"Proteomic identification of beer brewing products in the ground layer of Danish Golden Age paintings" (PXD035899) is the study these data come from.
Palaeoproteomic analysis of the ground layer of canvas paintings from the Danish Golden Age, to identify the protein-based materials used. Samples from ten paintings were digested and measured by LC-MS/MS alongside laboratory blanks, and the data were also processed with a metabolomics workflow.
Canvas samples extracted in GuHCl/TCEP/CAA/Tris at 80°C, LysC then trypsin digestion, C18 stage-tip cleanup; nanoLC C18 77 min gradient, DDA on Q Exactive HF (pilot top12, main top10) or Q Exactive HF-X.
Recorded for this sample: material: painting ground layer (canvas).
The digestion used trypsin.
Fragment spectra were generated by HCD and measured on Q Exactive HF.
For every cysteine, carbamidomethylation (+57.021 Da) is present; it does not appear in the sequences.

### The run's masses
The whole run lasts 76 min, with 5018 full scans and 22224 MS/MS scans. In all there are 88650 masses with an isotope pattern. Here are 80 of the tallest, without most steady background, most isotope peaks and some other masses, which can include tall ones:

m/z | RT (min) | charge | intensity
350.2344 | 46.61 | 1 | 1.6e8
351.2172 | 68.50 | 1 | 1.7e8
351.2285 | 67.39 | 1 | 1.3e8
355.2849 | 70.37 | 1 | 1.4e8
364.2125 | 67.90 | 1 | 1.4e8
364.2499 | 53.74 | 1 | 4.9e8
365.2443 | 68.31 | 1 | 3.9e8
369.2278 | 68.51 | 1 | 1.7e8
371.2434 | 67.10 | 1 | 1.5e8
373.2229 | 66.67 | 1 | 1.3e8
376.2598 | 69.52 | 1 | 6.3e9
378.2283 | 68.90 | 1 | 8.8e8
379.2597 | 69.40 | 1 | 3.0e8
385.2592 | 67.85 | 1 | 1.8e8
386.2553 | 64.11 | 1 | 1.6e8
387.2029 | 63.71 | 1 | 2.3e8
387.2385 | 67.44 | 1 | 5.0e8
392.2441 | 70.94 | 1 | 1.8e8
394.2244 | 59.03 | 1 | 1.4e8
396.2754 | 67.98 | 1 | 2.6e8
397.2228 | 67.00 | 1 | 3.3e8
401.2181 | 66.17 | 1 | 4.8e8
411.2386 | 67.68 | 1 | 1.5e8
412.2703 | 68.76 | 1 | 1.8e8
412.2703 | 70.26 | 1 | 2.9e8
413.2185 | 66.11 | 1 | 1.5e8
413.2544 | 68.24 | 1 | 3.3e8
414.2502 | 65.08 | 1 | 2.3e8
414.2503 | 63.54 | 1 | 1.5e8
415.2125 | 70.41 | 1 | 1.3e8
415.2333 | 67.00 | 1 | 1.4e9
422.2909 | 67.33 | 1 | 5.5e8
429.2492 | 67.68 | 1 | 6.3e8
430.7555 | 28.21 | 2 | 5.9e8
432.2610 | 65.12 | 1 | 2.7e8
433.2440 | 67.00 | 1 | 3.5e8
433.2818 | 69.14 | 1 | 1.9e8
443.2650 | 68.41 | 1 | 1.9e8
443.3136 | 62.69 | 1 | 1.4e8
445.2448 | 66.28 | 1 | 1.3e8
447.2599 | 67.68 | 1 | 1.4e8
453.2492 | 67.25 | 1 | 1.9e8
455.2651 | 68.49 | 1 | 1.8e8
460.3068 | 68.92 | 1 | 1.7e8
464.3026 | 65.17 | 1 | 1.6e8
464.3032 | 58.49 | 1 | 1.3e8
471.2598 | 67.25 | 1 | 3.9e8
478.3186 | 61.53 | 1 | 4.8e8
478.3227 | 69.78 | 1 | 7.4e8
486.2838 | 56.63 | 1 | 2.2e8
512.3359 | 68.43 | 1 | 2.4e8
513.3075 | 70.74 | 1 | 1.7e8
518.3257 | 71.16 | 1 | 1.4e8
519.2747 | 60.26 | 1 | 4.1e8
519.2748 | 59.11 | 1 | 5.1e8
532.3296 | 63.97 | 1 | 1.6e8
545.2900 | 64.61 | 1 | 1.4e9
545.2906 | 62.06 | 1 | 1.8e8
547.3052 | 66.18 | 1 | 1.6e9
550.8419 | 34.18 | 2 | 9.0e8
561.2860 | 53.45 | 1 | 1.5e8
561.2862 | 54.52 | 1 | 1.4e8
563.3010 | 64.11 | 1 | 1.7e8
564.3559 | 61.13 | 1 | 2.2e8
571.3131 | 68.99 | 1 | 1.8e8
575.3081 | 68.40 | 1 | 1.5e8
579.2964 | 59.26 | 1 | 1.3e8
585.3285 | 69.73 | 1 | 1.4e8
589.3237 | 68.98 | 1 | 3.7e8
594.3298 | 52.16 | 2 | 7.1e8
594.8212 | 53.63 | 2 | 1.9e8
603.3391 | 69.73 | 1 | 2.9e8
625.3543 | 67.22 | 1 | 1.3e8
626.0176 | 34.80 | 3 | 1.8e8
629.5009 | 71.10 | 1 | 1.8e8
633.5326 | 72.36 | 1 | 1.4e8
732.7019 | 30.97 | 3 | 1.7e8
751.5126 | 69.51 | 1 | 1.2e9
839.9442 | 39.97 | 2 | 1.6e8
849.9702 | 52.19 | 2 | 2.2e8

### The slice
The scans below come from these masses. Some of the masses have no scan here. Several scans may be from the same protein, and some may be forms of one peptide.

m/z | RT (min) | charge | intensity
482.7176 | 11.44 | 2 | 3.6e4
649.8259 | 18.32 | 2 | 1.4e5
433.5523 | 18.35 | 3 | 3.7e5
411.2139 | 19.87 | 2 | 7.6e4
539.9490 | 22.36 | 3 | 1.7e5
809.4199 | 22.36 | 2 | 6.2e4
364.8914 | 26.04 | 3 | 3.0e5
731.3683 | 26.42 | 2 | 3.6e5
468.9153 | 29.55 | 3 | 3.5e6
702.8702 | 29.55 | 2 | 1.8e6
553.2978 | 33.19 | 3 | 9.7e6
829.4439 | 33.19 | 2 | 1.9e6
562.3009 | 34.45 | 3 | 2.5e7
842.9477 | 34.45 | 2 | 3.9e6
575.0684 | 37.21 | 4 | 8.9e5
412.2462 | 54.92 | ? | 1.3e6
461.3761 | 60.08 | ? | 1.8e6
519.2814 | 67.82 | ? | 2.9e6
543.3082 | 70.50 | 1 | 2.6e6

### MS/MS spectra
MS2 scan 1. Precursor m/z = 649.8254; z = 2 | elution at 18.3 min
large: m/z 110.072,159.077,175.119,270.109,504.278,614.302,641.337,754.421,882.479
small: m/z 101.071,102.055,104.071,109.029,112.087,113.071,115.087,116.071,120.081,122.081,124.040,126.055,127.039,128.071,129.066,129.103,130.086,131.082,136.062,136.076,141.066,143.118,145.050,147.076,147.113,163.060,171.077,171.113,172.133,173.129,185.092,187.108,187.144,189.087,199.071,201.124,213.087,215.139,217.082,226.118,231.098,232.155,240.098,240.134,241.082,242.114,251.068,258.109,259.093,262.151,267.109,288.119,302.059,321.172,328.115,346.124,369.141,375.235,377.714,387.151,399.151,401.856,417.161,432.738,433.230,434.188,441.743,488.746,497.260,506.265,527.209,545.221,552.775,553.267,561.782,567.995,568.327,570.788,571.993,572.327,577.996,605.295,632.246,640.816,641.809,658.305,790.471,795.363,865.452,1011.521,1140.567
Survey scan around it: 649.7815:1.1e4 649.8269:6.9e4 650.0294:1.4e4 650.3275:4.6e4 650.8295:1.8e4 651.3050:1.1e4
Suggested sequence: ASEEQLHELSR - 0.99
Protein: a variant or close relative of Globulin-3A (LOC101290596, I6QQ39, Triticum aestivum)
Fragment ions:
| m/z | ion |
|---|---|
| 175.12 | y1 |
| 262.15 | y2 |
| 375.24 | y3 |
| 504.28 | y4 |
| 641.34 | y5 |
| 321.17 | y5^2 |
| 754.42 | y6 |
| 377.71 | y6^2 |
| 882.48 | y7 |
| 441.74 | y7^2 |
| 1011.52 | y8 |
| 506.27 | y8^2 |
| 1140.57 | y9 |
| 570.79 | y9^2 |
| 614.30 | y10^2 |
| 159.08 | b2 |
| 288.12 | b3 |
| 417.16 | b4 |
| 545.22 | b5 |
| 658.31 | b6 |
| 795.36 | b7 |
| 865.45 | y7-17 |
| 432.74 | y7-18^2 |
| 433.23 | y7-17^2 |
| 497.26 | y8-18^2 |
| 561.78 | y9-18^2 |
| 605.30 | y10-18^2 |
| 141.07 | b2-18 |
| 270.11 | b3-18 |
| 399.15 | b4-18 |
| 527.21 | b5-18 |
| 131.08 | a2 |
| 640.82 | prec-18^2 |
| 173.13 | internal-LS-28 |
| 189.09 | internal-SE-28 |
| 199.07 | internal-SE-18 |
| 201.12 | internal-LS |
| 217.08 | internal-SE |
| 231.10 | internal-EE-28 |
| 240.10 | internal-EQ-18 |
| 241.08 | internal-EE-18 |
| 258.11 | internal-EQ |
| 259.09 | internal-EE |
| 267.11 | internal-HE |
| 328.12 | internal-SEE-18 |
| 346.12 | internal-SEE |
| 369.14 | internal-EEQ-18 |
| 387.15 | internal-EEQ |
| 101.07 | imm Q |
| 102.06 | imm E |
| 110.07 | imm H |
| 112.09 | imm R-17 |

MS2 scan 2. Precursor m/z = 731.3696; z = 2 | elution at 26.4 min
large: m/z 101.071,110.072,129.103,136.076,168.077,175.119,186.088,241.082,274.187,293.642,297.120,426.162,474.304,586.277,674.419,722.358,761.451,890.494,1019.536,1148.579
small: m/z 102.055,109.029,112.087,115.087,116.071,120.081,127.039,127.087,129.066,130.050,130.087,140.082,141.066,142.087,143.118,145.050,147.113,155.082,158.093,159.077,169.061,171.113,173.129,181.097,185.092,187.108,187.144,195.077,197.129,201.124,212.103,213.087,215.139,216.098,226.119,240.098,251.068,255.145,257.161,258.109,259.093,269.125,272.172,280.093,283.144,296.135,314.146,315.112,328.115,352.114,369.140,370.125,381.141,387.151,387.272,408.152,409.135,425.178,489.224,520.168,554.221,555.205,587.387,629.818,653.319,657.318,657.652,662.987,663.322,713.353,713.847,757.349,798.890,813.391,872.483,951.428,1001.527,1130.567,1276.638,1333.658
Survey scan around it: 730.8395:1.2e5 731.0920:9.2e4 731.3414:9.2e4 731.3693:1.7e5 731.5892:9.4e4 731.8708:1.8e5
Suggested sequence: QGQEEESSISIVR - 0.99
Protein: a variant or close relative of Globulin-3A (LOC101290596, I6QQ39, Triticum aestivum)
Fragment ions:
| m/z | ion |
|---|---|
| 175.12 | y1 |
| 274.19 | y2 |
| 387.27 | y3 |
| 474.30 | y4 |
| 587.39 | y5 |
| 674.42 | y6 |
| 761.45 | y7 |
| 890.49 | y8 |
| 1019.54 | y9 |
| 1148.58 | y10 |
| 1276.64 | y11 |
| 1333.66 | y12 |
| 186.09 | b2 |
| 314.15 | b3 |
| 257.16 | y2-17 |
| 872.48 | y8-18 |
| 1001.53 | y9-18 |
| 1130.57 | y10-18 |
| 629.82 | y11-18^2 |
| 168.08 | b2-18 |
| 169.06 | b2-17 |
| 296.14 | b3-18 |
| 297.12 | b3-17 |
| 425.18 | b4-18 |
| 426.16 | b4-17 |
| 554.22 | b5-18 |
| 555.21 | b5-17 |
| 101.07 | a1 |
| 158.09 | a2 |
| 722.36 | prec-18^2 |
| 173.13 | internal-SI-28 |
| 201.12 | internal-SI |
| 240.10 | internal-QE-18 |
| 241.08 | internal-EE-18 |
| 258.11 | internal-QE |
| 259.09 | internal-EE |
| 369.14 | internal-QEE-18 |
| 387.15 | internal-QEE |
| 102.06 | imm E |
| 112.09 | imm R-17 |

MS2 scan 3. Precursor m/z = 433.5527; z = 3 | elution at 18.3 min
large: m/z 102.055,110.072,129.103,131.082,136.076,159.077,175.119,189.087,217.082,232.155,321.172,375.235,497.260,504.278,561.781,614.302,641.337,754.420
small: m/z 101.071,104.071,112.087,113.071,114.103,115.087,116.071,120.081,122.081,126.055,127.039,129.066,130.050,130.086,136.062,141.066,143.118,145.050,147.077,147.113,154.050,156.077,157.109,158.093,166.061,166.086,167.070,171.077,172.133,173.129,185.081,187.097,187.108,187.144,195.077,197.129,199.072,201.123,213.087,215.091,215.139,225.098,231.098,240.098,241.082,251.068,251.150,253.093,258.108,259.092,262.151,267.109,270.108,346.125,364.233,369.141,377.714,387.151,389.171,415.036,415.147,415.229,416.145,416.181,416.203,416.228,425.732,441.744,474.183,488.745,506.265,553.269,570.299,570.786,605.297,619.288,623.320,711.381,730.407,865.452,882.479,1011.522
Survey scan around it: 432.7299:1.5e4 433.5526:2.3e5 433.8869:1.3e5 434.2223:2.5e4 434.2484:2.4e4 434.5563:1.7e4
Same neutral mass as scan 1, in a different charge state and at about the same time. Recurring here: that scan's y6, y6^2, y7, y7^2, y8, y8^2, y9^2 and y10^2.
Suggested sequence: ASEEQLHELSR - 0.99
Protein: a variant or close relative of Globulin-3A (LOC101290596, I6QQ39, Triticum aestivum)
Fragment ions:
| m/z | ion |
|---|---|
| 175.12 | y1 |
| 262.15 | y2 |
| 375.24 | y3 |
| 504.28 | y4 |
| 641.34 | y5 |
| 321.17 | y5^2 |
| 754.42 | y6 |
| 377.71 | y6^2 |
| 882.48 | y7 |
| 441.74 | y7^2 |
| 1011.52 | y8 |
| 506.27 | y8^2 |
| 570.79 | y9^2 |
| 614.30 | y10^2 |
| 159.08 | b2 |
| 157.11 | y1-18 |
| 158.09 | y1-17 |
| 623.32 | y5-18 |
| 865.45 | y7-17 |
| 497.26 | y8-18^2 |
| 561.78 | y9-18^2 |
| 605.30 | y10-18^2 |
| 141.07 | b2-18 |
| 270.11 | b3-18 |
| 131.08 | a2 |
| 173.13 | internal-LS-28 |
| 189.09 | internal-SE-28 |
| 199.07 | internal-SE-18 |
| 201.12 | internal-LS |
| 217.08 | internal-SE |
| 231.10 | internal-EE-28 |
| 240.10 | internal-EQ-18 |
| 241.08 | internal-EE-18 |
| 251.15 | internal-LH |
| 258.11 | internal-EQ |
| 259.09 | internal-EE |
| 267.11 | internal-HE |
| 346.13 | internal-SEE |
| 369.14 | internal-EEQ-18 |
| 387.15 | internal-EEQ |
| 474.18 | internal-SEEQ |
| 101.07 | imm Q |
| 102.06 | imm E |
| 110.07 | imm H |
| 112.09 | imm R-17 |

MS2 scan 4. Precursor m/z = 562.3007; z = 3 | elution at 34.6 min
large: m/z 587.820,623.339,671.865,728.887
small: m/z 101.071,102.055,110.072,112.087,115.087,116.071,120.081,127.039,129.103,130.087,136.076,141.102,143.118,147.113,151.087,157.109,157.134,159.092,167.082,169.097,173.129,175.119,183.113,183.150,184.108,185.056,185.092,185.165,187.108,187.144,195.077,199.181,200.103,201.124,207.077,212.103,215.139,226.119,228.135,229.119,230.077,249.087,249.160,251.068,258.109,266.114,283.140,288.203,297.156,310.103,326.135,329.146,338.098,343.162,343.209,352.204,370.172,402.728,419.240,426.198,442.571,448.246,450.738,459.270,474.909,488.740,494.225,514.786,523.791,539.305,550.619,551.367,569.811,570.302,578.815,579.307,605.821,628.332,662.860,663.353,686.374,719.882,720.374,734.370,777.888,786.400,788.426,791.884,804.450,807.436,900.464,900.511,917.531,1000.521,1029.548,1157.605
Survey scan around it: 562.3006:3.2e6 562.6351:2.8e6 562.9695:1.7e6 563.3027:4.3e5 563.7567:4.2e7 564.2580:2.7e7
Suggested sequence: LDNPAQELTFGRPAR - 0.99
Protein: a variant or close relative of Globulin-3A (LOC101290596, I6QQ39, Triticum aestivum)
Fragment ions:
| m/z | ion |
|---|---|
| 175.12 | y1 |
| 343.21 | y3 |
| 352.20 | y6^2 |
| 804.45 | y7 |
| 402.73 | y7^2 |
| 917.53 | y8 |
| 459.27 | y8^2 |
| 523.79 | y9^2 |
| 587.82 | y10^2 |
| 623.34 | y11^2 |
| 671.87 | y12^2 |
| 448.25 | y12^3 |
| 728.89 | y13^2 |
| 786.40 | y14^2 |
| 229.12 | b2 |
| 343.16 | b3 |
| 720.37 | b13^2 |
| 157.11 | y1-18 |
| 539.31 | y5-17 |
| 686.37 | y6-17 |
| 900.51 | y8-17 |
| 1029.55 | y9-17 |
| 514.79 | y9-18^2 |
| 1157.61 | y10-17 |
| 578.82 | y10-18^2 |
| 579.31 | y10-17^2 |
| 662.86 | y12-18^2 |
| 663.35 | y12-17^2 |
| 719.88 | y13-18^2 |
| 777.89 | y14-17^2 |
| 326.14 | b3-17 |
| 494.23 | b5-17 |
| 201.12 | a2 |
| 141.10 | internal-PA-28 |
| 169.10 | internal-PA |
| 184.11 | internal-NP-28 |
| 187.14 | internal-LT-28 |
| 200.10 | internal-AQ |
| 212.10 | internal-NP |
| 215.14 | internal-LT |
| 230.08 | internal-DN |
| 258.11 | internal-QE |
| 283.14 | internal-NPA |
| 297.16 | internal-PAQ |
| 329.15 | internal-AQE |
| 426.20 | internal-PAQE |
| 101.07 | imm Q |
| 102.06 | imm E |
| 112.09 | imm R-17 |
| 120.08 | imm F |

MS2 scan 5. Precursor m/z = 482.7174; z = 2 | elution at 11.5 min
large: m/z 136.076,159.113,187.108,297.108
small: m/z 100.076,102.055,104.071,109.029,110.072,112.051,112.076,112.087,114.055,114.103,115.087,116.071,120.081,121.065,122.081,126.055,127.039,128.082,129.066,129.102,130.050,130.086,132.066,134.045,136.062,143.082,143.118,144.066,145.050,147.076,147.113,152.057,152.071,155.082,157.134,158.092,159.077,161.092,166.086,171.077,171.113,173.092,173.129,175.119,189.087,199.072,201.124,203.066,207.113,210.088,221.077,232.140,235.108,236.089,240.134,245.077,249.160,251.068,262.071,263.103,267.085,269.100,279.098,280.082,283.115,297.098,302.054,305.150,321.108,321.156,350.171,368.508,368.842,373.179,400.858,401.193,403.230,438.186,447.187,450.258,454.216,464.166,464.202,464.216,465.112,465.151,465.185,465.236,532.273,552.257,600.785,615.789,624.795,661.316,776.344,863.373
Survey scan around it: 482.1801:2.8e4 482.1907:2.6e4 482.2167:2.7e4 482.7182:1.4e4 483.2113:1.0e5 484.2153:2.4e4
Suggested sequence: TSDEQ(deam)LDR - 0.90
Protein: a variant or close relative of Globulin-3A (LOC101290596, I6QQ39, Triticum aestivum)
Fragment ions:
| m/z | ion |
|---|---|
| 175.12 | y1 |
| 403.23 | y3 |
| 532.27 | y4 |
| 661.32 | y5 |
| 776.34 | y6 |
| 863.37 | y7 |
| 189.09 | b2 |
| 158.09 | y1-17 |
| 171.08 | b2-18 |
| 161.09 | a2 |
| 102.06 | imm E |
| 112.09 | imm R-17 |

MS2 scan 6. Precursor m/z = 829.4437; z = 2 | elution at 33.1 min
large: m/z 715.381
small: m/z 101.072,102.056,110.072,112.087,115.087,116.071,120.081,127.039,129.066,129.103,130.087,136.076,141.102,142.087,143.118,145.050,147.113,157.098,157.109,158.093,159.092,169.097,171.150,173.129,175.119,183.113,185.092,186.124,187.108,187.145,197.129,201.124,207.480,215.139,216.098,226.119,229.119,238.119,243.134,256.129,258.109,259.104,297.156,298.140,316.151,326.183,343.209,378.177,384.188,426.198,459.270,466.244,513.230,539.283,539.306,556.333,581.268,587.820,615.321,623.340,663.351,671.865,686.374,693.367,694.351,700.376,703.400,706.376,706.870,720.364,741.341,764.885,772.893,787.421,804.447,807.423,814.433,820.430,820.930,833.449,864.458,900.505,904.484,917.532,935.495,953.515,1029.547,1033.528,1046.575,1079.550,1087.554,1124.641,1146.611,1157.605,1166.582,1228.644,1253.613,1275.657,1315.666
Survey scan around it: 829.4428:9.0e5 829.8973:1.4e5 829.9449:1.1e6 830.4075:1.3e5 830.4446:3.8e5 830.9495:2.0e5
Suggested sequence: LDSPAQELTFGRPAR - 0.99
Protein: a variant or close relative of Globulin-3A (LOC101290596, I6QQ39, Triticum aestivum)
Fragment ions:
| m/z | ion |
|---|---|
| 175.12 | y1 |
| 343.21 | y3 |
| 556.33 | y5 |
| 703.40 | y6 |
| 804.45 | y7 |
| 917.53 | y8 |
| 459.27 | y8^2 |
| 1046.58 | y9 |
| 587.82 | y10^2 |
| 623.34 | y11^2 |
| 671.87 | y12^2 |
| 715.38 | y13^2 |
| 772.89 | y14^2 |
| 229.12 | b2 |
| 316.15 | b3 |
| 741.34 | b7 |
| 1315.67 | b12 |
| 157.11 | y1-18 |
| 158.09 | y1-17 |
| 326.18 | y3-17 |
| 539.31 | y5-17 |
| 686.37 | y6-17 |
| 787.42 | y7-17 |
| 900.51 | y8-17 |
| 1029.55 | y9-17 |
| 1157.61 | y10-17 |
| 1228.64 | y11-17 |
| 663.35 | y12-17^2 |
| 706.38 | y13-18^2 |
| 298.14 | b3-18 |
| 201.12 | a2 |
| 820.43 | prec-18^2 |
| 820.93 | prec-17^2 |
| 141.10 | internal-PA-28 |
| 157.10 | internal-SP-28 |
| 169.10 | internal-PA |
| 185.09 | internal-SP |
| 187.15 | internal-LT-28 |
| 197.13 | internal-LT-18 |
| 215.14 | internal-LT |
| 238.12 | internal-SPA-18 |
| 243.13 | internal-EL |
| 256.13 | internal-SPA |
| 258.11 | internal-QE |
| 297.16 | internal-PAQ |
| 384.19 | internal-SPAQ |
| 426.20 | internal-PAQE |
| 539.28 | internal-PAQEL |
| 101.07 | imm Q |
| 102.06 | imm E |
| 112.09 | imm R-17 |
| 120.08 | imm F |

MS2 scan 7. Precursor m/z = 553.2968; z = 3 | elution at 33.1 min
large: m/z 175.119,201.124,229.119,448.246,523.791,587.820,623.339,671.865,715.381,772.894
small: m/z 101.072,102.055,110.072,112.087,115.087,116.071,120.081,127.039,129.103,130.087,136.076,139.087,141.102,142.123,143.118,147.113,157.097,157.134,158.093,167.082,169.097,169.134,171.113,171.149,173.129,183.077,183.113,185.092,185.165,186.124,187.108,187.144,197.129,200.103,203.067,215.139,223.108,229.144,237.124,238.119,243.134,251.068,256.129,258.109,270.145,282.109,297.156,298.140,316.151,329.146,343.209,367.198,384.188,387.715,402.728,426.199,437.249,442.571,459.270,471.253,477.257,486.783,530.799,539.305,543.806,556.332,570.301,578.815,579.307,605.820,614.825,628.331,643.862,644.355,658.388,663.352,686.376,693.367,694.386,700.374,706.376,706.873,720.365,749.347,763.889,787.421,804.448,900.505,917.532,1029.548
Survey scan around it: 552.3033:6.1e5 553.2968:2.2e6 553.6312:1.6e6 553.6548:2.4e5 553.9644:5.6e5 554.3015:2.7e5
The same neutral mass as scan 6, at another charge and at about the same time. Recurring here: scan 6's y7, y8, y8^2, y10^2, y11^2, y12^2, y13^2 and y14^2.
Suggested sequence: LDSPAQELTFGRPAR - 0.99
Protein: a variant or close relative of Globulin-3A (LOC101290596, I6QQ39, Triticum aestivum)
Fragment ions:
| m/z | ion |
|---|---|
| 175.12 | y1 |
| 343.21 | y3 |
| 556.33 | y5 |
| 804.45 | y7 |
| 402.73 | y7^2 |
| 917.53 | y8 |
| 459.27 | y8^2 |
| 523.79 | y9^2 |
| 587.82 | y10^2 |
| 623.34 | y11^2 |
| 671.87 | y12^2 |
| 448.25 | y12^3 |
| 715.38 | y13^2 |
| 477.26 | y13^3 |
| 772.89 | y14^2 |
| 229.12 | b2 |
| 316.15 | b3 |
| 158.09 | y1-17 |
| 539.31 | y5-17 |
| 686.38 | y6-17 |
| 787.42 | y7-17 |
| 900.51 | y8-17 |
| 1029.55 | y9-17 |
| 578.82 | y10-18^2 |
| 579.31 | y10-17^2 |
| 614.83 | y11-17^2 |
| 663.35 | y12-17^2 |
| 706.38 | y13-18^2 |
| 763.89 | y14-18^2 |
| 298.14 | b3-18 |
| 201.12 | a2 |
| 141.10 | internal-PA-28 |
| 157.10 | internal-SP-28 |
| 167.08 | internal-SP-18 |
| 169.10 | internal-PA |
| 185.09 | internal-SP |
| 187.14 | internal-LT-28 |
| 197.13 | internal-LT-18 |
| 200.10 | internal-AQ |
| 203.07 | internal-DS |
| 215.14 | internal-LT |
| 238.12 | internal-SPA-18 |
| 243.13 | internal-EL |
| 256.13 | internal-SPA |
| 258.11 | internal-QE |
| 297.16 | internal-PAQ |
| 329.15 | internal-AQE |
| 384.19 | internal-SPAQ |
| 426.20 | internal-PAQE |
| 101.07 | imm Q |
| 102.06 | imm E |
| 112.09 | imm R-17 |
| 120.08 | imm F |
| 706.87 | y13-18^2 13C |

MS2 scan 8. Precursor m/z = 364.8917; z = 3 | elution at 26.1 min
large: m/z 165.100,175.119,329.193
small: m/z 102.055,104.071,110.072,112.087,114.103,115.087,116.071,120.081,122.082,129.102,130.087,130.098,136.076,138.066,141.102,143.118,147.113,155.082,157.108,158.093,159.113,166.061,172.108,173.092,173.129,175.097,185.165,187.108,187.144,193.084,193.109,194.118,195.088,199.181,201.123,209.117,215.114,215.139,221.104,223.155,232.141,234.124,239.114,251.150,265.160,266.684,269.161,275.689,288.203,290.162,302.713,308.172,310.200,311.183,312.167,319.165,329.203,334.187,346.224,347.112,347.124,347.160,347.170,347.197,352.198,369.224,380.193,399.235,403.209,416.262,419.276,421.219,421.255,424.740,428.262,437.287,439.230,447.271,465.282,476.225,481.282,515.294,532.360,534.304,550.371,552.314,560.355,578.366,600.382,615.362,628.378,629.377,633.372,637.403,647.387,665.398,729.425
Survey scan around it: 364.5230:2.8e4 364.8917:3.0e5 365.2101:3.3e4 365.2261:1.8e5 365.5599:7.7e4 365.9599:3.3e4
Suggested sequence: ILHTISVPGR - 0.98
Protein: a variant or close relative of Globulin-3A (LOC101290596, I6QQ39, Triticum aestivum)
Fragment ions:
| m/z | ion |
|---|---|
| 175.12 | y1 |
| 232.14 | y2 |
| 329.19 | y3 |
| 165.10 | y3^2 |
| 428.26 | y4 |
| 515.29 | y5 |
| 628.38 | y6 |
| 729.43 | y7 |
| 465.28 | b4 |
| 578.37 | b5 |
| 665.40 | b6 |
| 157.11 | y1-18 |
| 158.09 | y1-17 |
| 215.11 | y2-17 |
| 311.18 | y3-18 |
| 312.17 | y3-17 |
| 424.74 | y8-18^2 |
| 481.28 | y9-18^2 |
| 346.22 | b3-18 |
| 447.27 | b4-18 |
| 560.36 | b5-18 |
| 647.39 | b6-18 |
| 199.18 | a2 |
| 437.29 | a4 |
| 550.37 | a5 |
| 637.40 | a6 |
| 155.08 | internal-PG |
| 159.11 | internal-SV-28 |
| 173.13 | internal-IS-28 |
| 187.11 | internal-SV |
| 187.14 | internal-TI-28 |
| 201.12 | internal-IS |
| 215.14 | internal-TI |
| 221.10 | internal-HT-18 |
| 223.16 | internal-LH-28 |
| 239.11 | internal-HT |
| 251.15 | internal-LH |
| 334.19 | internal-LHT-18 |
| 352.20 | internal-LHT |
| 439.23 | internal-HTIS |
| 110.07 | imm H |
| 112.09 | imm R-17 |

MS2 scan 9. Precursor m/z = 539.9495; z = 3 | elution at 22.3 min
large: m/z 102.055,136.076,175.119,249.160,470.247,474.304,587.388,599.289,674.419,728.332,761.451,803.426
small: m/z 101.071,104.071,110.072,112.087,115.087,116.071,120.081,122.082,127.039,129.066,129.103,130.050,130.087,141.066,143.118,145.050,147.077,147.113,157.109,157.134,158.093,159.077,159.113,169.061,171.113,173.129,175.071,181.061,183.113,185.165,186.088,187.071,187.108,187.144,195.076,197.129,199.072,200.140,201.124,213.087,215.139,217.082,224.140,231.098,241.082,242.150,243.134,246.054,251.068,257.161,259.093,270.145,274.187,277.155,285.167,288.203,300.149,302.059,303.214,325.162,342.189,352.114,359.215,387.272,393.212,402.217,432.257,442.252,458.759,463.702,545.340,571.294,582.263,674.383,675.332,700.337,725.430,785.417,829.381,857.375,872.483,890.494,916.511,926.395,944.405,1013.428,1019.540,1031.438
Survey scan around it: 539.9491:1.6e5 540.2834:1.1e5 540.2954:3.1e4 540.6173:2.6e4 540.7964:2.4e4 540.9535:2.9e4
Relative to scan 2, the neutral mass is about 156.10 Da heavier. Shared peaks include that scan's y2, y3, y4, y5, y6, y7, y8 and y9. Shifted by that mass: that scan's b2 to 342.19 (b3 here), b3 to 470.25 (b4 here).
Suggested sequence: RQGQEEESSISIVR - 0.99
Protein: a variant or close relative of Globulin-3A (LOC101290596, I6QQ39, Triticum aestivum)
Fragment ions:
| m/z | ion |
|---|---|
| 175.12 | y1 |
| 274.19 | y2 |
| 387.27 | y3 |
| 474.30 | y4 |
| 587.39 | y5 |
| 674.42 | y6 |
| 761.45 | y7 |
| 890.49 | y8 |
| 1019.54 | y9 |
| 285.17 | b2 |
| 342.19 | b3 |
| 470.25 | b4 |
| 599.29 | b5 |
| 300.15 | b5^2 |
| 728.33 | b6 |
| 857.38 | b7 |
| 944.41 | b8 |
| 1031.44 | b9 |
| 157.11 | y1-18 |
| 158.09 | y1-17 |
| 257.16 | y2-17 |
| 872.48 | y8-18 |
| 325.16 | b3-17 |
| 582.26 | b5-17 |
| 926.40 | b8-18 |
| 463.70 | b8-18^2 |
| 1013.43 | b9-18 |
| 442.25 | a4 |
| 571.29 | a5 |
| 700.34 | a6 |
| 829.38 | a7 |
| 147.08 | internal-SS-28 |
| 173.13 | internal-SI-28 |
| 175.07 | internal-SS |
| 183.11 | internal-SI-18 |
| 186.09 | internal-QG |
| 199.07 | internal-ES-18 |
| 201.12 | internal-SI |
| 217.08 | internal-ES |
| 231.10 | internal-EE-28 |
| 241.08 | internal-EE-18 |
| 259.09 | internal-EE |
| 101.07 | imm Q |
| 102.06 | imm E |
| 112.09 | imm R-17 |

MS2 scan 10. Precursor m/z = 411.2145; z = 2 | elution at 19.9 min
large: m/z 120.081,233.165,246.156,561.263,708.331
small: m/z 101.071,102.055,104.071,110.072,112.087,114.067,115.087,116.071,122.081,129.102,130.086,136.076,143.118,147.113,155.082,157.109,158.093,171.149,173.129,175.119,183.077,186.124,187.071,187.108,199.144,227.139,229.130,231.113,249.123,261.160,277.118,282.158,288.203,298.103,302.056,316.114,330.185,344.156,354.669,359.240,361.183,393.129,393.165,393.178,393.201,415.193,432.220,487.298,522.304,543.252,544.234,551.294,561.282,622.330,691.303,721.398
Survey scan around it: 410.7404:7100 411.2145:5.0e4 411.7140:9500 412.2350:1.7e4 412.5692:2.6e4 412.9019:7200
Suggested sequence: LFEADAR - 0.99
Protein: a variant or close relative of Globulin-3A (LOC101290596, I6QQ39, Triticum aestivum)
Fragment ions:
| m/z | ion |
|---|---|
| 175.12 | y1 |
| 246.16 | y2 |
| 361.18 | y3 |
| 432.22 | y4 |
| 561.26 | y5 |
| 708.33 | y6 |
| 354.67 | y6^2 |
| 261.16 | b2 |
| 157.11 | y1-18 |
| 158.09 | y1-17 |
| 229.13 | y2-17 |
| 344.16 | y3-17 |
| 415.19 | y4-17 |
| 543.25 | y5-18 |
| 544.23 | y5-17 |
| 691.30 | y6-17 |
| 233.17 | a2 |
| 187.07 | internal-AD |
| 249.12 | internal-FE-28 |
| 277.12 | internal-FE |
| 298.10 | internal-EAD-18 |
| 316.11 | internal-EAD |
| 102.06 | imm E |
| 112.09 | imm R-17 |
| 120.08 | imm F |

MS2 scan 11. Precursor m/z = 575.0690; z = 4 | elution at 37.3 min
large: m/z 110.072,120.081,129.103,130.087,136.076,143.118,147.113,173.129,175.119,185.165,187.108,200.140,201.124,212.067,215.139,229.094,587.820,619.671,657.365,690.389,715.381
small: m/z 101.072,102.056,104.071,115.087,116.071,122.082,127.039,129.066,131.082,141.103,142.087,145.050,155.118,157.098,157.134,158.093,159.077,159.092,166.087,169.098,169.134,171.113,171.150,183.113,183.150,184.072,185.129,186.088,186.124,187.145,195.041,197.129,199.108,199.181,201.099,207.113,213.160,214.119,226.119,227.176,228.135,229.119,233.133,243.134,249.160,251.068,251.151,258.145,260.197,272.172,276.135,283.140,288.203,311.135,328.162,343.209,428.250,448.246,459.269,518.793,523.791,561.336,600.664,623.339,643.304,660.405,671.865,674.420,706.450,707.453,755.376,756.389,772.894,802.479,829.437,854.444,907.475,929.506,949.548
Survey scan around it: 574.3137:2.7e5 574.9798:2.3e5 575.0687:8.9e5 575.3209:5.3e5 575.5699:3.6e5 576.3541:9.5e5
Compared with scan 6, the neutral mass is about 639.37 Da heavier. Recurring here: scan 6's y1, y3, y8^2, y10^2, y11^2, y12^2, y13^2 and y14^2.
Suggested sequence: NNVIAKLDSPAQELTFGRPAR - 0.99
Protein: a variant or close relative of Globulin-3A (LOC101290596, I6QQ39, Triticum aestivum)
Fragment ions:
| m/z | ion |
|---|---|
| 175.12 | y1 |
| 343.21 | y3 |
| 459.27 | y8^2 |
| 523.79 | y9^2 |
| 587.82 | y10^2 |
| 623.34 | y11^2 |
| 671.87 | y12^2 |
| 448.25 | y12^3 |
| 715.38 | y13^2 |
| 772.89 | y14^2 |
| 829.44 | y15^2 |
| 619.67 | y17^3 |
| 657.37 | y18^3 |
| 690.39 | y19^3 |
| 229.09 | b2 |
| 328.16 | b3 |
| 158.09 | y1-17 |
| 212.07 | b2-17 |
| 311.14 | b3-17 |
| 201.10 | a2 |
| 428.25 | internal-AKLD |
| 101.07 | imm Q |
| 102.06 | imm E |
| 120.08 | imm F |

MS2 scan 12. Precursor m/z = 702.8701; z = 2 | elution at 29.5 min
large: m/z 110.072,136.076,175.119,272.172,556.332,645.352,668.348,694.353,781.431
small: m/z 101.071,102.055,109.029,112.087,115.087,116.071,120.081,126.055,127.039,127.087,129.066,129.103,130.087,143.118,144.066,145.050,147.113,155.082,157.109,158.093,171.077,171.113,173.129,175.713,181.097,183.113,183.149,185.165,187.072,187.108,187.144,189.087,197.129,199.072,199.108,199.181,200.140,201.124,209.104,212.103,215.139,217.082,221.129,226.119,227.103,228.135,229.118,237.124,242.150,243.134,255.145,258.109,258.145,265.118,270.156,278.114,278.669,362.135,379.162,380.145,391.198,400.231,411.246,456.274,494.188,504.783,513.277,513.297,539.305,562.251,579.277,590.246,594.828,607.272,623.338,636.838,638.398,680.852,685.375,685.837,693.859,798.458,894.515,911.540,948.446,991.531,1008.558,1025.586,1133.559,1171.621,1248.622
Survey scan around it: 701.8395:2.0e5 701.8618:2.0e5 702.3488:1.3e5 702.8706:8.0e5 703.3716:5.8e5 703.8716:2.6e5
Suggested sequence: DTYNLLEQRPR - 0.99
Protein: a variant or close relative of Globulin-3A (LOC101290596, I6QQ39, Triticum aestivum)
Fragment ions:
| m/z | ion |
|---|---|
| 175.12 | y1 |
| 272.17 | y2 |
| 556.33 | y4 |
| 685.38 | y5 |
| 798.46 | y6 |
| 911.54 | y7 |
| 456.27 | y7^2 |
| 1025.59 | y8 |
| 513.30 | y8^2 |
| 594.83 | y9^2 |
| 645.35 | y10^2 |
| 217.08 | b2 |
| 380.15 | b3 |
| 494.19 | b4 |
| 607.27 | b5 |
| 1133.56 | b9 |
| 157.11 | y1-18 |
| 158.09 | y1-17 |
| 255.15 | y2-17 |
| 411.25 | y3-17 |
| 539.31 | y4-17 |
| 668.35 | y5-17 |
| 781.43 | y6-17 |
| 894.52 | y7-17 |
| 1008.56 | y8-17 |
| 504.78 | y8-17^2 |
| 1171.62 | y9-17 |
| 636.84 | y10-17^2 |
| 199.07 | b2-18 |
| 362.14 | b3-18 |
| 590.25 | b5-17 |
| 189.09 | a2 |
| 579.28 | a5 |
| 693.86 | prec-18^2 |
| 694.35 | prec-17^2 |
| 200.14 | internal-NL-28 |
| 215.14 | internal-LE-28 |
| 228.14 | internal-NL |
| 237.12 | internal-TY-28 |
| 243.13 | internal-LE |
| 258.11 | internal-EQ |
| 265.12 | internal-TY |
| 278.11 | internal-YN |
| 379.16 | internal-TYN |
| 391.20 | internal-YNL |
| 101.07 | imm Q |
| 102.06 | imm E |
| 112.09 | imm R-17 |
| 136.08 | imm Y |

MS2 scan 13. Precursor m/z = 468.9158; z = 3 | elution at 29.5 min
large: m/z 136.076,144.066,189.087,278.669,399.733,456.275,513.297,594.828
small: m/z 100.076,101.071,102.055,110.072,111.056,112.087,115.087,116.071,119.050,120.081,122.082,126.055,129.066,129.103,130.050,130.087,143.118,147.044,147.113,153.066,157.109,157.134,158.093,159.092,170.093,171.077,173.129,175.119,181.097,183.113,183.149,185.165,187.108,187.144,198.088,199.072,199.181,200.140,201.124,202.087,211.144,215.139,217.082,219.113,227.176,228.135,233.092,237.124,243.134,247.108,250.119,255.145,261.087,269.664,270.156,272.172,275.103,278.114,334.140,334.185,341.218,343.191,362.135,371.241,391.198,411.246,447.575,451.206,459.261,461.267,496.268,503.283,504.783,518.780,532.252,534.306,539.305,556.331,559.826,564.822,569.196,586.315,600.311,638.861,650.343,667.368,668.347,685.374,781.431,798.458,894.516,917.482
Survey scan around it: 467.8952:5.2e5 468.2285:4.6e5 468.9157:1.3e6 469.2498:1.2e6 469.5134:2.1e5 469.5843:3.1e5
Same neutral mass as scan 12, in a different charge state and at about the same time. The peaks in common include that scan's y1, y2, y4, y5, y6, y7^2, y8^2 and y9^2.
Suggested sequence: DTYNLLEQRPR - 0.99
Protein: a variant or close relative of Globulin-3A (LOC101290596, I6QQ39, Triticum aestivum)
Fragment ions:
| m/z | ion |
|---|---|
| 175.12 | y1 |
| 272.17 | y2 |
| 556.33 | y4 |
| 278.67 | y4^2 |
| 685.37 | y5 |
| 343.19 | y5^2 |
| 798.46 | y6 |
| 399.73 | y6^2 |
| 456.28 | y7^2 |
| 513.30 | y8^2 |
| 594.83 | y9^2 |
| 217.08 | b2 |
| 157.11 | y1-18 |
| 158.09 | y1-17 |
| 255.15 | y2-17 |
| 411.25 | y3-17 |
| 539.31 | y4-17 |
| 270.16 | y4-17^2 |
| 667.37 | y5-18 |
| 668.35 | y5-17 |
| 334.19 | y5-18^2 |
| 781.43 | y6-17 |
| 894.52 | y7-17 |
| 504.78 | y8-17^2 |
| 586.32 | y9-17^2 |
| 199.07 | b2-18 |
| 362.14 | b3-18 |
| 189.09 | a2 |
| 199.18 | internal-LL-28 |
| 200.14 | internal-NL-28 |
| 215.14 | internal-LE-28 |
| 227.18 | internal-LL |
| 228.14 | internal-NL |
| 243.13 | internal-LE |
| 250.12 | internal-YN-28 |
| 278.11 | internal-YN |
| 341.22 | internal-NLL |
| 391.20 | internal-YNL |
| 101.07 | imm Q |
| 102.06 | imm E |
| 112.09 | imm R-17 |
| 136.08 | imm Y |

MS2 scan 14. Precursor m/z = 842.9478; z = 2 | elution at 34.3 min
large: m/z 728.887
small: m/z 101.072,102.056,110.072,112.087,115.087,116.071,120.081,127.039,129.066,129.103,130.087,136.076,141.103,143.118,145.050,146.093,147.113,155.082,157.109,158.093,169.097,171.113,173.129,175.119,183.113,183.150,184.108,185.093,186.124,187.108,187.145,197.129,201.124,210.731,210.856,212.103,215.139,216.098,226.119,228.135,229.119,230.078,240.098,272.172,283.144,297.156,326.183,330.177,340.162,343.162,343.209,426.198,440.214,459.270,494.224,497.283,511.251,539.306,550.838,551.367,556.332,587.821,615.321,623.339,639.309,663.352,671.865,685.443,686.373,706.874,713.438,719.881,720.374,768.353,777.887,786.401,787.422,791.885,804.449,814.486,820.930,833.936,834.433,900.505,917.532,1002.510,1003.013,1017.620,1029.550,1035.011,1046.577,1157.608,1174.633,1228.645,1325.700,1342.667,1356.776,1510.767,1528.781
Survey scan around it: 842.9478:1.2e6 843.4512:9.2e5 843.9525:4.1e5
The same neutral mass as scan 4, at another charge and at about the same time. Recurring here: scan 4's y7, y8, y8^2, y10^2, y11^2, y12^2, y13^2 and y14^2.
Suggested sequence: LDNPAQELTFGRPAR - 0.99
Protein: a variant or close relative of Globulin-3A (LOC101290596, I6QQ39, Triticum aestivum)
Fragment ions:
| m/z | ion |
|---|---|
| 175.12 | y1 |
| 343.21 | y3 |
| 556.33 | y5 |
| 804.45 | y7 |
| 917.53 | y8 |
| 459.27 | y8^2 |
| 1046.58 | y9 |
| 1174.63 | y10 |
| 587.82 | y10^2 |
| 623.34 | y11^2 |
| 671.87 | y12^2 |
| 728.89 | y13^2 |
| 786.40 | y14^2 |
| 229.12 | b2 |
| 343.16 | b3 |
| 440.21 | b4 |
| 511.25 | b5 |
| 639.31 | b6 |
| 768.35 | b7 |
| 1342.67 | b12 |
| 720.37 | b13^2 |
| 1510.77 | b14 |
| 157.11 | y1-18 |
| 158.09 | y1-17 |
| 326.18 | y3-17 |
| 539.31 | y5-17 |
| 686.37 | y6-17 |
| 787.42 | y7-17 |
| 900.51 | y8-17 |
| 1029.55 | y9-17 |
| 1157.61 | y10-17 |
| 1228.65 | y11-17 |
| 1325.70 | y12-17 |
| 663.35 | y12-17^2 |
| 719.88 | y13-18^2 |
| 777.89 | y14-17^2 |
| 494.22 | b5-17 |
| 201.12 | a2 |
| 833.94 | prec-18^2 |
| 834.43 | prec-17^2 |
| 141.10 | internal-PA-28 |
| 169.10 | internal-PA |
| 184.11 | internal-NP-28 |
| 187.15 | internal-LT-28 |
| 197.13 | internal-LT-18 |
| 212.10 | internal-NP |
| 215.14 | internal-LT |
| 230.08 | internal-DN |
| 297.16 | internal-PAQ |
| 426.20 | internal-PAQE |
| 101.07 | imm Q |
| 102.06 | imm E |
| 112.09 | imm R-17 |
| 120.08 | imm F |

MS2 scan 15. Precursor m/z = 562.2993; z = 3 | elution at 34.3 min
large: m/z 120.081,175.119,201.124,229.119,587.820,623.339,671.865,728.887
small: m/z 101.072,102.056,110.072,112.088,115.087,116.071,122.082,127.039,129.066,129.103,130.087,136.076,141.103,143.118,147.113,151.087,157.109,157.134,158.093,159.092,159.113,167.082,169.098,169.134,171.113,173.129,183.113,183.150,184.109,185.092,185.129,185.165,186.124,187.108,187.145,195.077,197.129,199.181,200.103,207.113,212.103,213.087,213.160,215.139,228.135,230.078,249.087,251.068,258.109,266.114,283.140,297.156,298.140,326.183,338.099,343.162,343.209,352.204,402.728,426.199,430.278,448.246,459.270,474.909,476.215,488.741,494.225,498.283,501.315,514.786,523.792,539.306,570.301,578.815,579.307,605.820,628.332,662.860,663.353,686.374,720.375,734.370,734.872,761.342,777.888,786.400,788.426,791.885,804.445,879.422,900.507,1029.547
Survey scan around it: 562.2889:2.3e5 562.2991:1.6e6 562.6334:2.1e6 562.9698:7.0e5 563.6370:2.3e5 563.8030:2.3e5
The same precursor as scan 4 and at about the same time. Shared peaks include that scan's y8^2, y9^2, y10^2, y11^2, y12^2, y12^3, y13^2 and y14^2.
Suggested sequence: LDNPAQELTFGRPAR - 0.99
Protein: a variant or close relative of Globulin-3A (LOC101290596, I6QQ39, Triticum aestivum)
Fragment ions:
| m/z | ion |
|---|---|
| 175.12 | y1 |
| 343.21 | y3 |
| 352.20 | y6^2 |
| 804.45 | y7 |
| 402.73 | y7^2 |
| 459.27 | y8^2 |
| 523.79 | y9^2 |
| 587.82 | y10^2 |
| 623.34 | y11^2 |
| 671.87 | y12^2 |
| 448.25 | y12^3 |
| 728.89 | y13^2 |
| 786.40 | y14^2 |
| 229.12 | b2 |
| 343.16 | b3 |
| 720.38 | b13^2 |
| 157.11 | y1-18 |
| 158.09 | y1-17 |
| 326.18 | y3-17 |
| 539.31 | y5-17 |
| 686.37 | y6-17 |
| 900.51 | y8-17 |
| 1029.55 | y9-17 |
| 514.79 | y9-18^2 |
| 578.82 | y10-18^2 |
| 579.31 | y10-17^2 |
| 662.86 | y12-18^2 |
| 663.35 | y12-17^2 |
| 777.89 | y14-17^2 |
| 494.23 | b5-17 |
| 201.12 | a2 |
| 141.10 | internal-PA-28 |
| 169.10 | internal-PA |
| 184.11 | internal-NP-28 |
| 187.15 | internal-LT-28 |
| 197.13 | internal-LT-18 |
| 200.10 | internal-AQ |
| 212.10 | internal-NP |
| 215.14 | internal-LT |
| 230.08 | internal-DN |
| 258.11 | internal-QE |
| 283.14 | internal-NPA |
| 297.16 | internal-PAQ |
| 426.20 | internal-PAQE |
| 101.07 | imm Q |
| 102.06 | imm E |
| 112.09 | imm R-17 |
| 120.08 | imm F |

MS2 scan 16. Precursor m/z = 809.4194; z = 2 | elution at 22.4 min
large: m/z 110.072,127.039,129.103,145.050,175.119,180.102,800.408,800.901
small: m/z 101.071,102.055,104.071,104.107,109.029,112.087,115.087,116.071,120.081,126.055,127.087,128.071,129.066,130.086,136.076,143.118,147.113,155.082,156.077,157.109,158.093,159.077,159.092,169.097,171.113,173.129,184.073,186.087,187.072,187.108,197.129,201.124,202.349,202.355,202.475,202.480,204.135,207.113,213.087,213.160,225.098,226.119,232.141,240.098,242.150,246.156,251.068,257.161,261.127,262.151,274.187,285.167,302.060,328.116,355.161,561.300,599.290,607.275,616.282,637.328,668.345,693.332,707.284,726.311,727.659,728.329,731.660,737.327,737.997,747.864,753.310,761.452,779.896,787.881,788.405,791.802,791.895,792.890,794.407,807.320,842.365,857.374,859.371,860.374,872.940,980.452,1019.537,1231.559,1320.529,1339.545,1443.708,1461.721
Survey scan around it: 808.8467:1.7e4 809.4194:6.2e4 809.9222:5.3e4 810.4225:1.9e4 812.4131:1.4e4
The same neutral mass as scan 9, at another charge and at about the same time. Shared peaks include scan 9's b2, b5, b6, b7, y1, y2, y7 and y9.
Suggested sequence: RQGQEEESSISIVR - 0.99
Protein: a variant or close relative of Globulin-3A (LOC101290596, I6QQ39, Triticum aestivum)
Fragment ions:
| m/z | ion |
|---|---|
| 175.12 | y1 |
| 274.19 | y2 |
| 761.45 | y7 |
| 1019.54 | y9 |
| 1461.72 | y13 |
| 285.17 | b2 |
| 599.29 | b5 |
| 728.33 | b6 |
| 857.37 | b7 |
| 1231.56 | b11 |
| 616.28 | b11^2 |
| 1443.71 | b13 |
| 157.11 | y1-18 |
| 158.09 | y1-17 |
| 257.16 | y2-17 |
| 607.28 | b11-18^2 |
| 800.41 | prec-18^2 |
| 800.90 | prec-17^2 |
| 101.07 | imm Q |
| 102.06 | imm E |
| 112.09 | imm R-17 |

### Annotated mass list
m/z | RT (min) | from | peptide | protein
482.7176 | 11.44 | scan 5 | TSDEQ(deam)LDR | a variant or close relative of Globulin-3A (I6QQ39)
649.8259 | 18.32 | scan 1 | ASEEQLHELSR | a variant or close relative of Globulin-3A (I6QQ39)
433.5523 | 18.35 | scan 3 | ASEEQLHELSR | a variant or close relative of Globulin-3A (I6QQ39)
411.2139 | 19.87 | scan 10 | LFEADAR | a variant or close relative of Globulin-3A (I6QQ39)
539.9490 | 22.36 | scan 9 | RQGQEEESSISIVR | a variant or close relative of Globulin-3A (I6QQ39)
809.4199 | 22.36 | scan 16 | RQGQEEESSISIVR | a variant or close relative of Globulin-3A (I6QQ39)
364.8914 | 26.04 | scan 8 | ILHTISVPGR | a variant or close relative of Globulin-3A (I6QQ39)
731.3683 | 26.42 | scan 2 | QGQEEESSISIVR | a variant or close relative of Globulin-3A (I6QQ39)
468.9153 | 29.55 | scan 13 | DTYNLLEQRPR | a variant or close relative of Globulin-3A (I6QQ39)
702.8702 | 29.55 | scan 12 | DTYNLLEQRPR | a variant or close relative of Globulin-3A (I6QQ39)
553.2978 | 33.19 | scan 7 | LDSPAQELTFGRPAR | a variant or close relative of Globulin-3A (I6QQ39)
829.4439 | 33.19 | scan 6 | LDSPAQELTFGRPAR | a variant or close relative of Globulin-3A (I6QQ39)
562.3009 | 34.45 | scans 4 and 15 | LDNPAQELTFGRPAR | a variant or close relative of Globulin-3A (I6QQ39)
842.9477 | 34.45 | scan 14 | LDNPAQELTFGRPAR | a variant or close relative of Globulin-3A (I6QQ39)
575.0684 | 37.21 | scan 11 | NNVIAKLDSPAQELTFGRPAR | a variant or close relative of Globulin-3A (I6QQ39)
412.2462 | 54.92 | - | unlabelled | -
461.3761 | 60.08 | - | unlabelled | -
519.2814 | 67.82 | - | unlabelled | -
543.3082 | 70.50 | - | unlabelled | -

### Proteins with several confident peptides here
- Scans 1, 2, 3, 4, 5, 6, 7, 8, 9, 10, 11, 12, 13, 14, 15 and 16: 10 peptides of Globulin-3A (LOC101290596, I6QQ39, Triticum aestivum) or of its close relatives.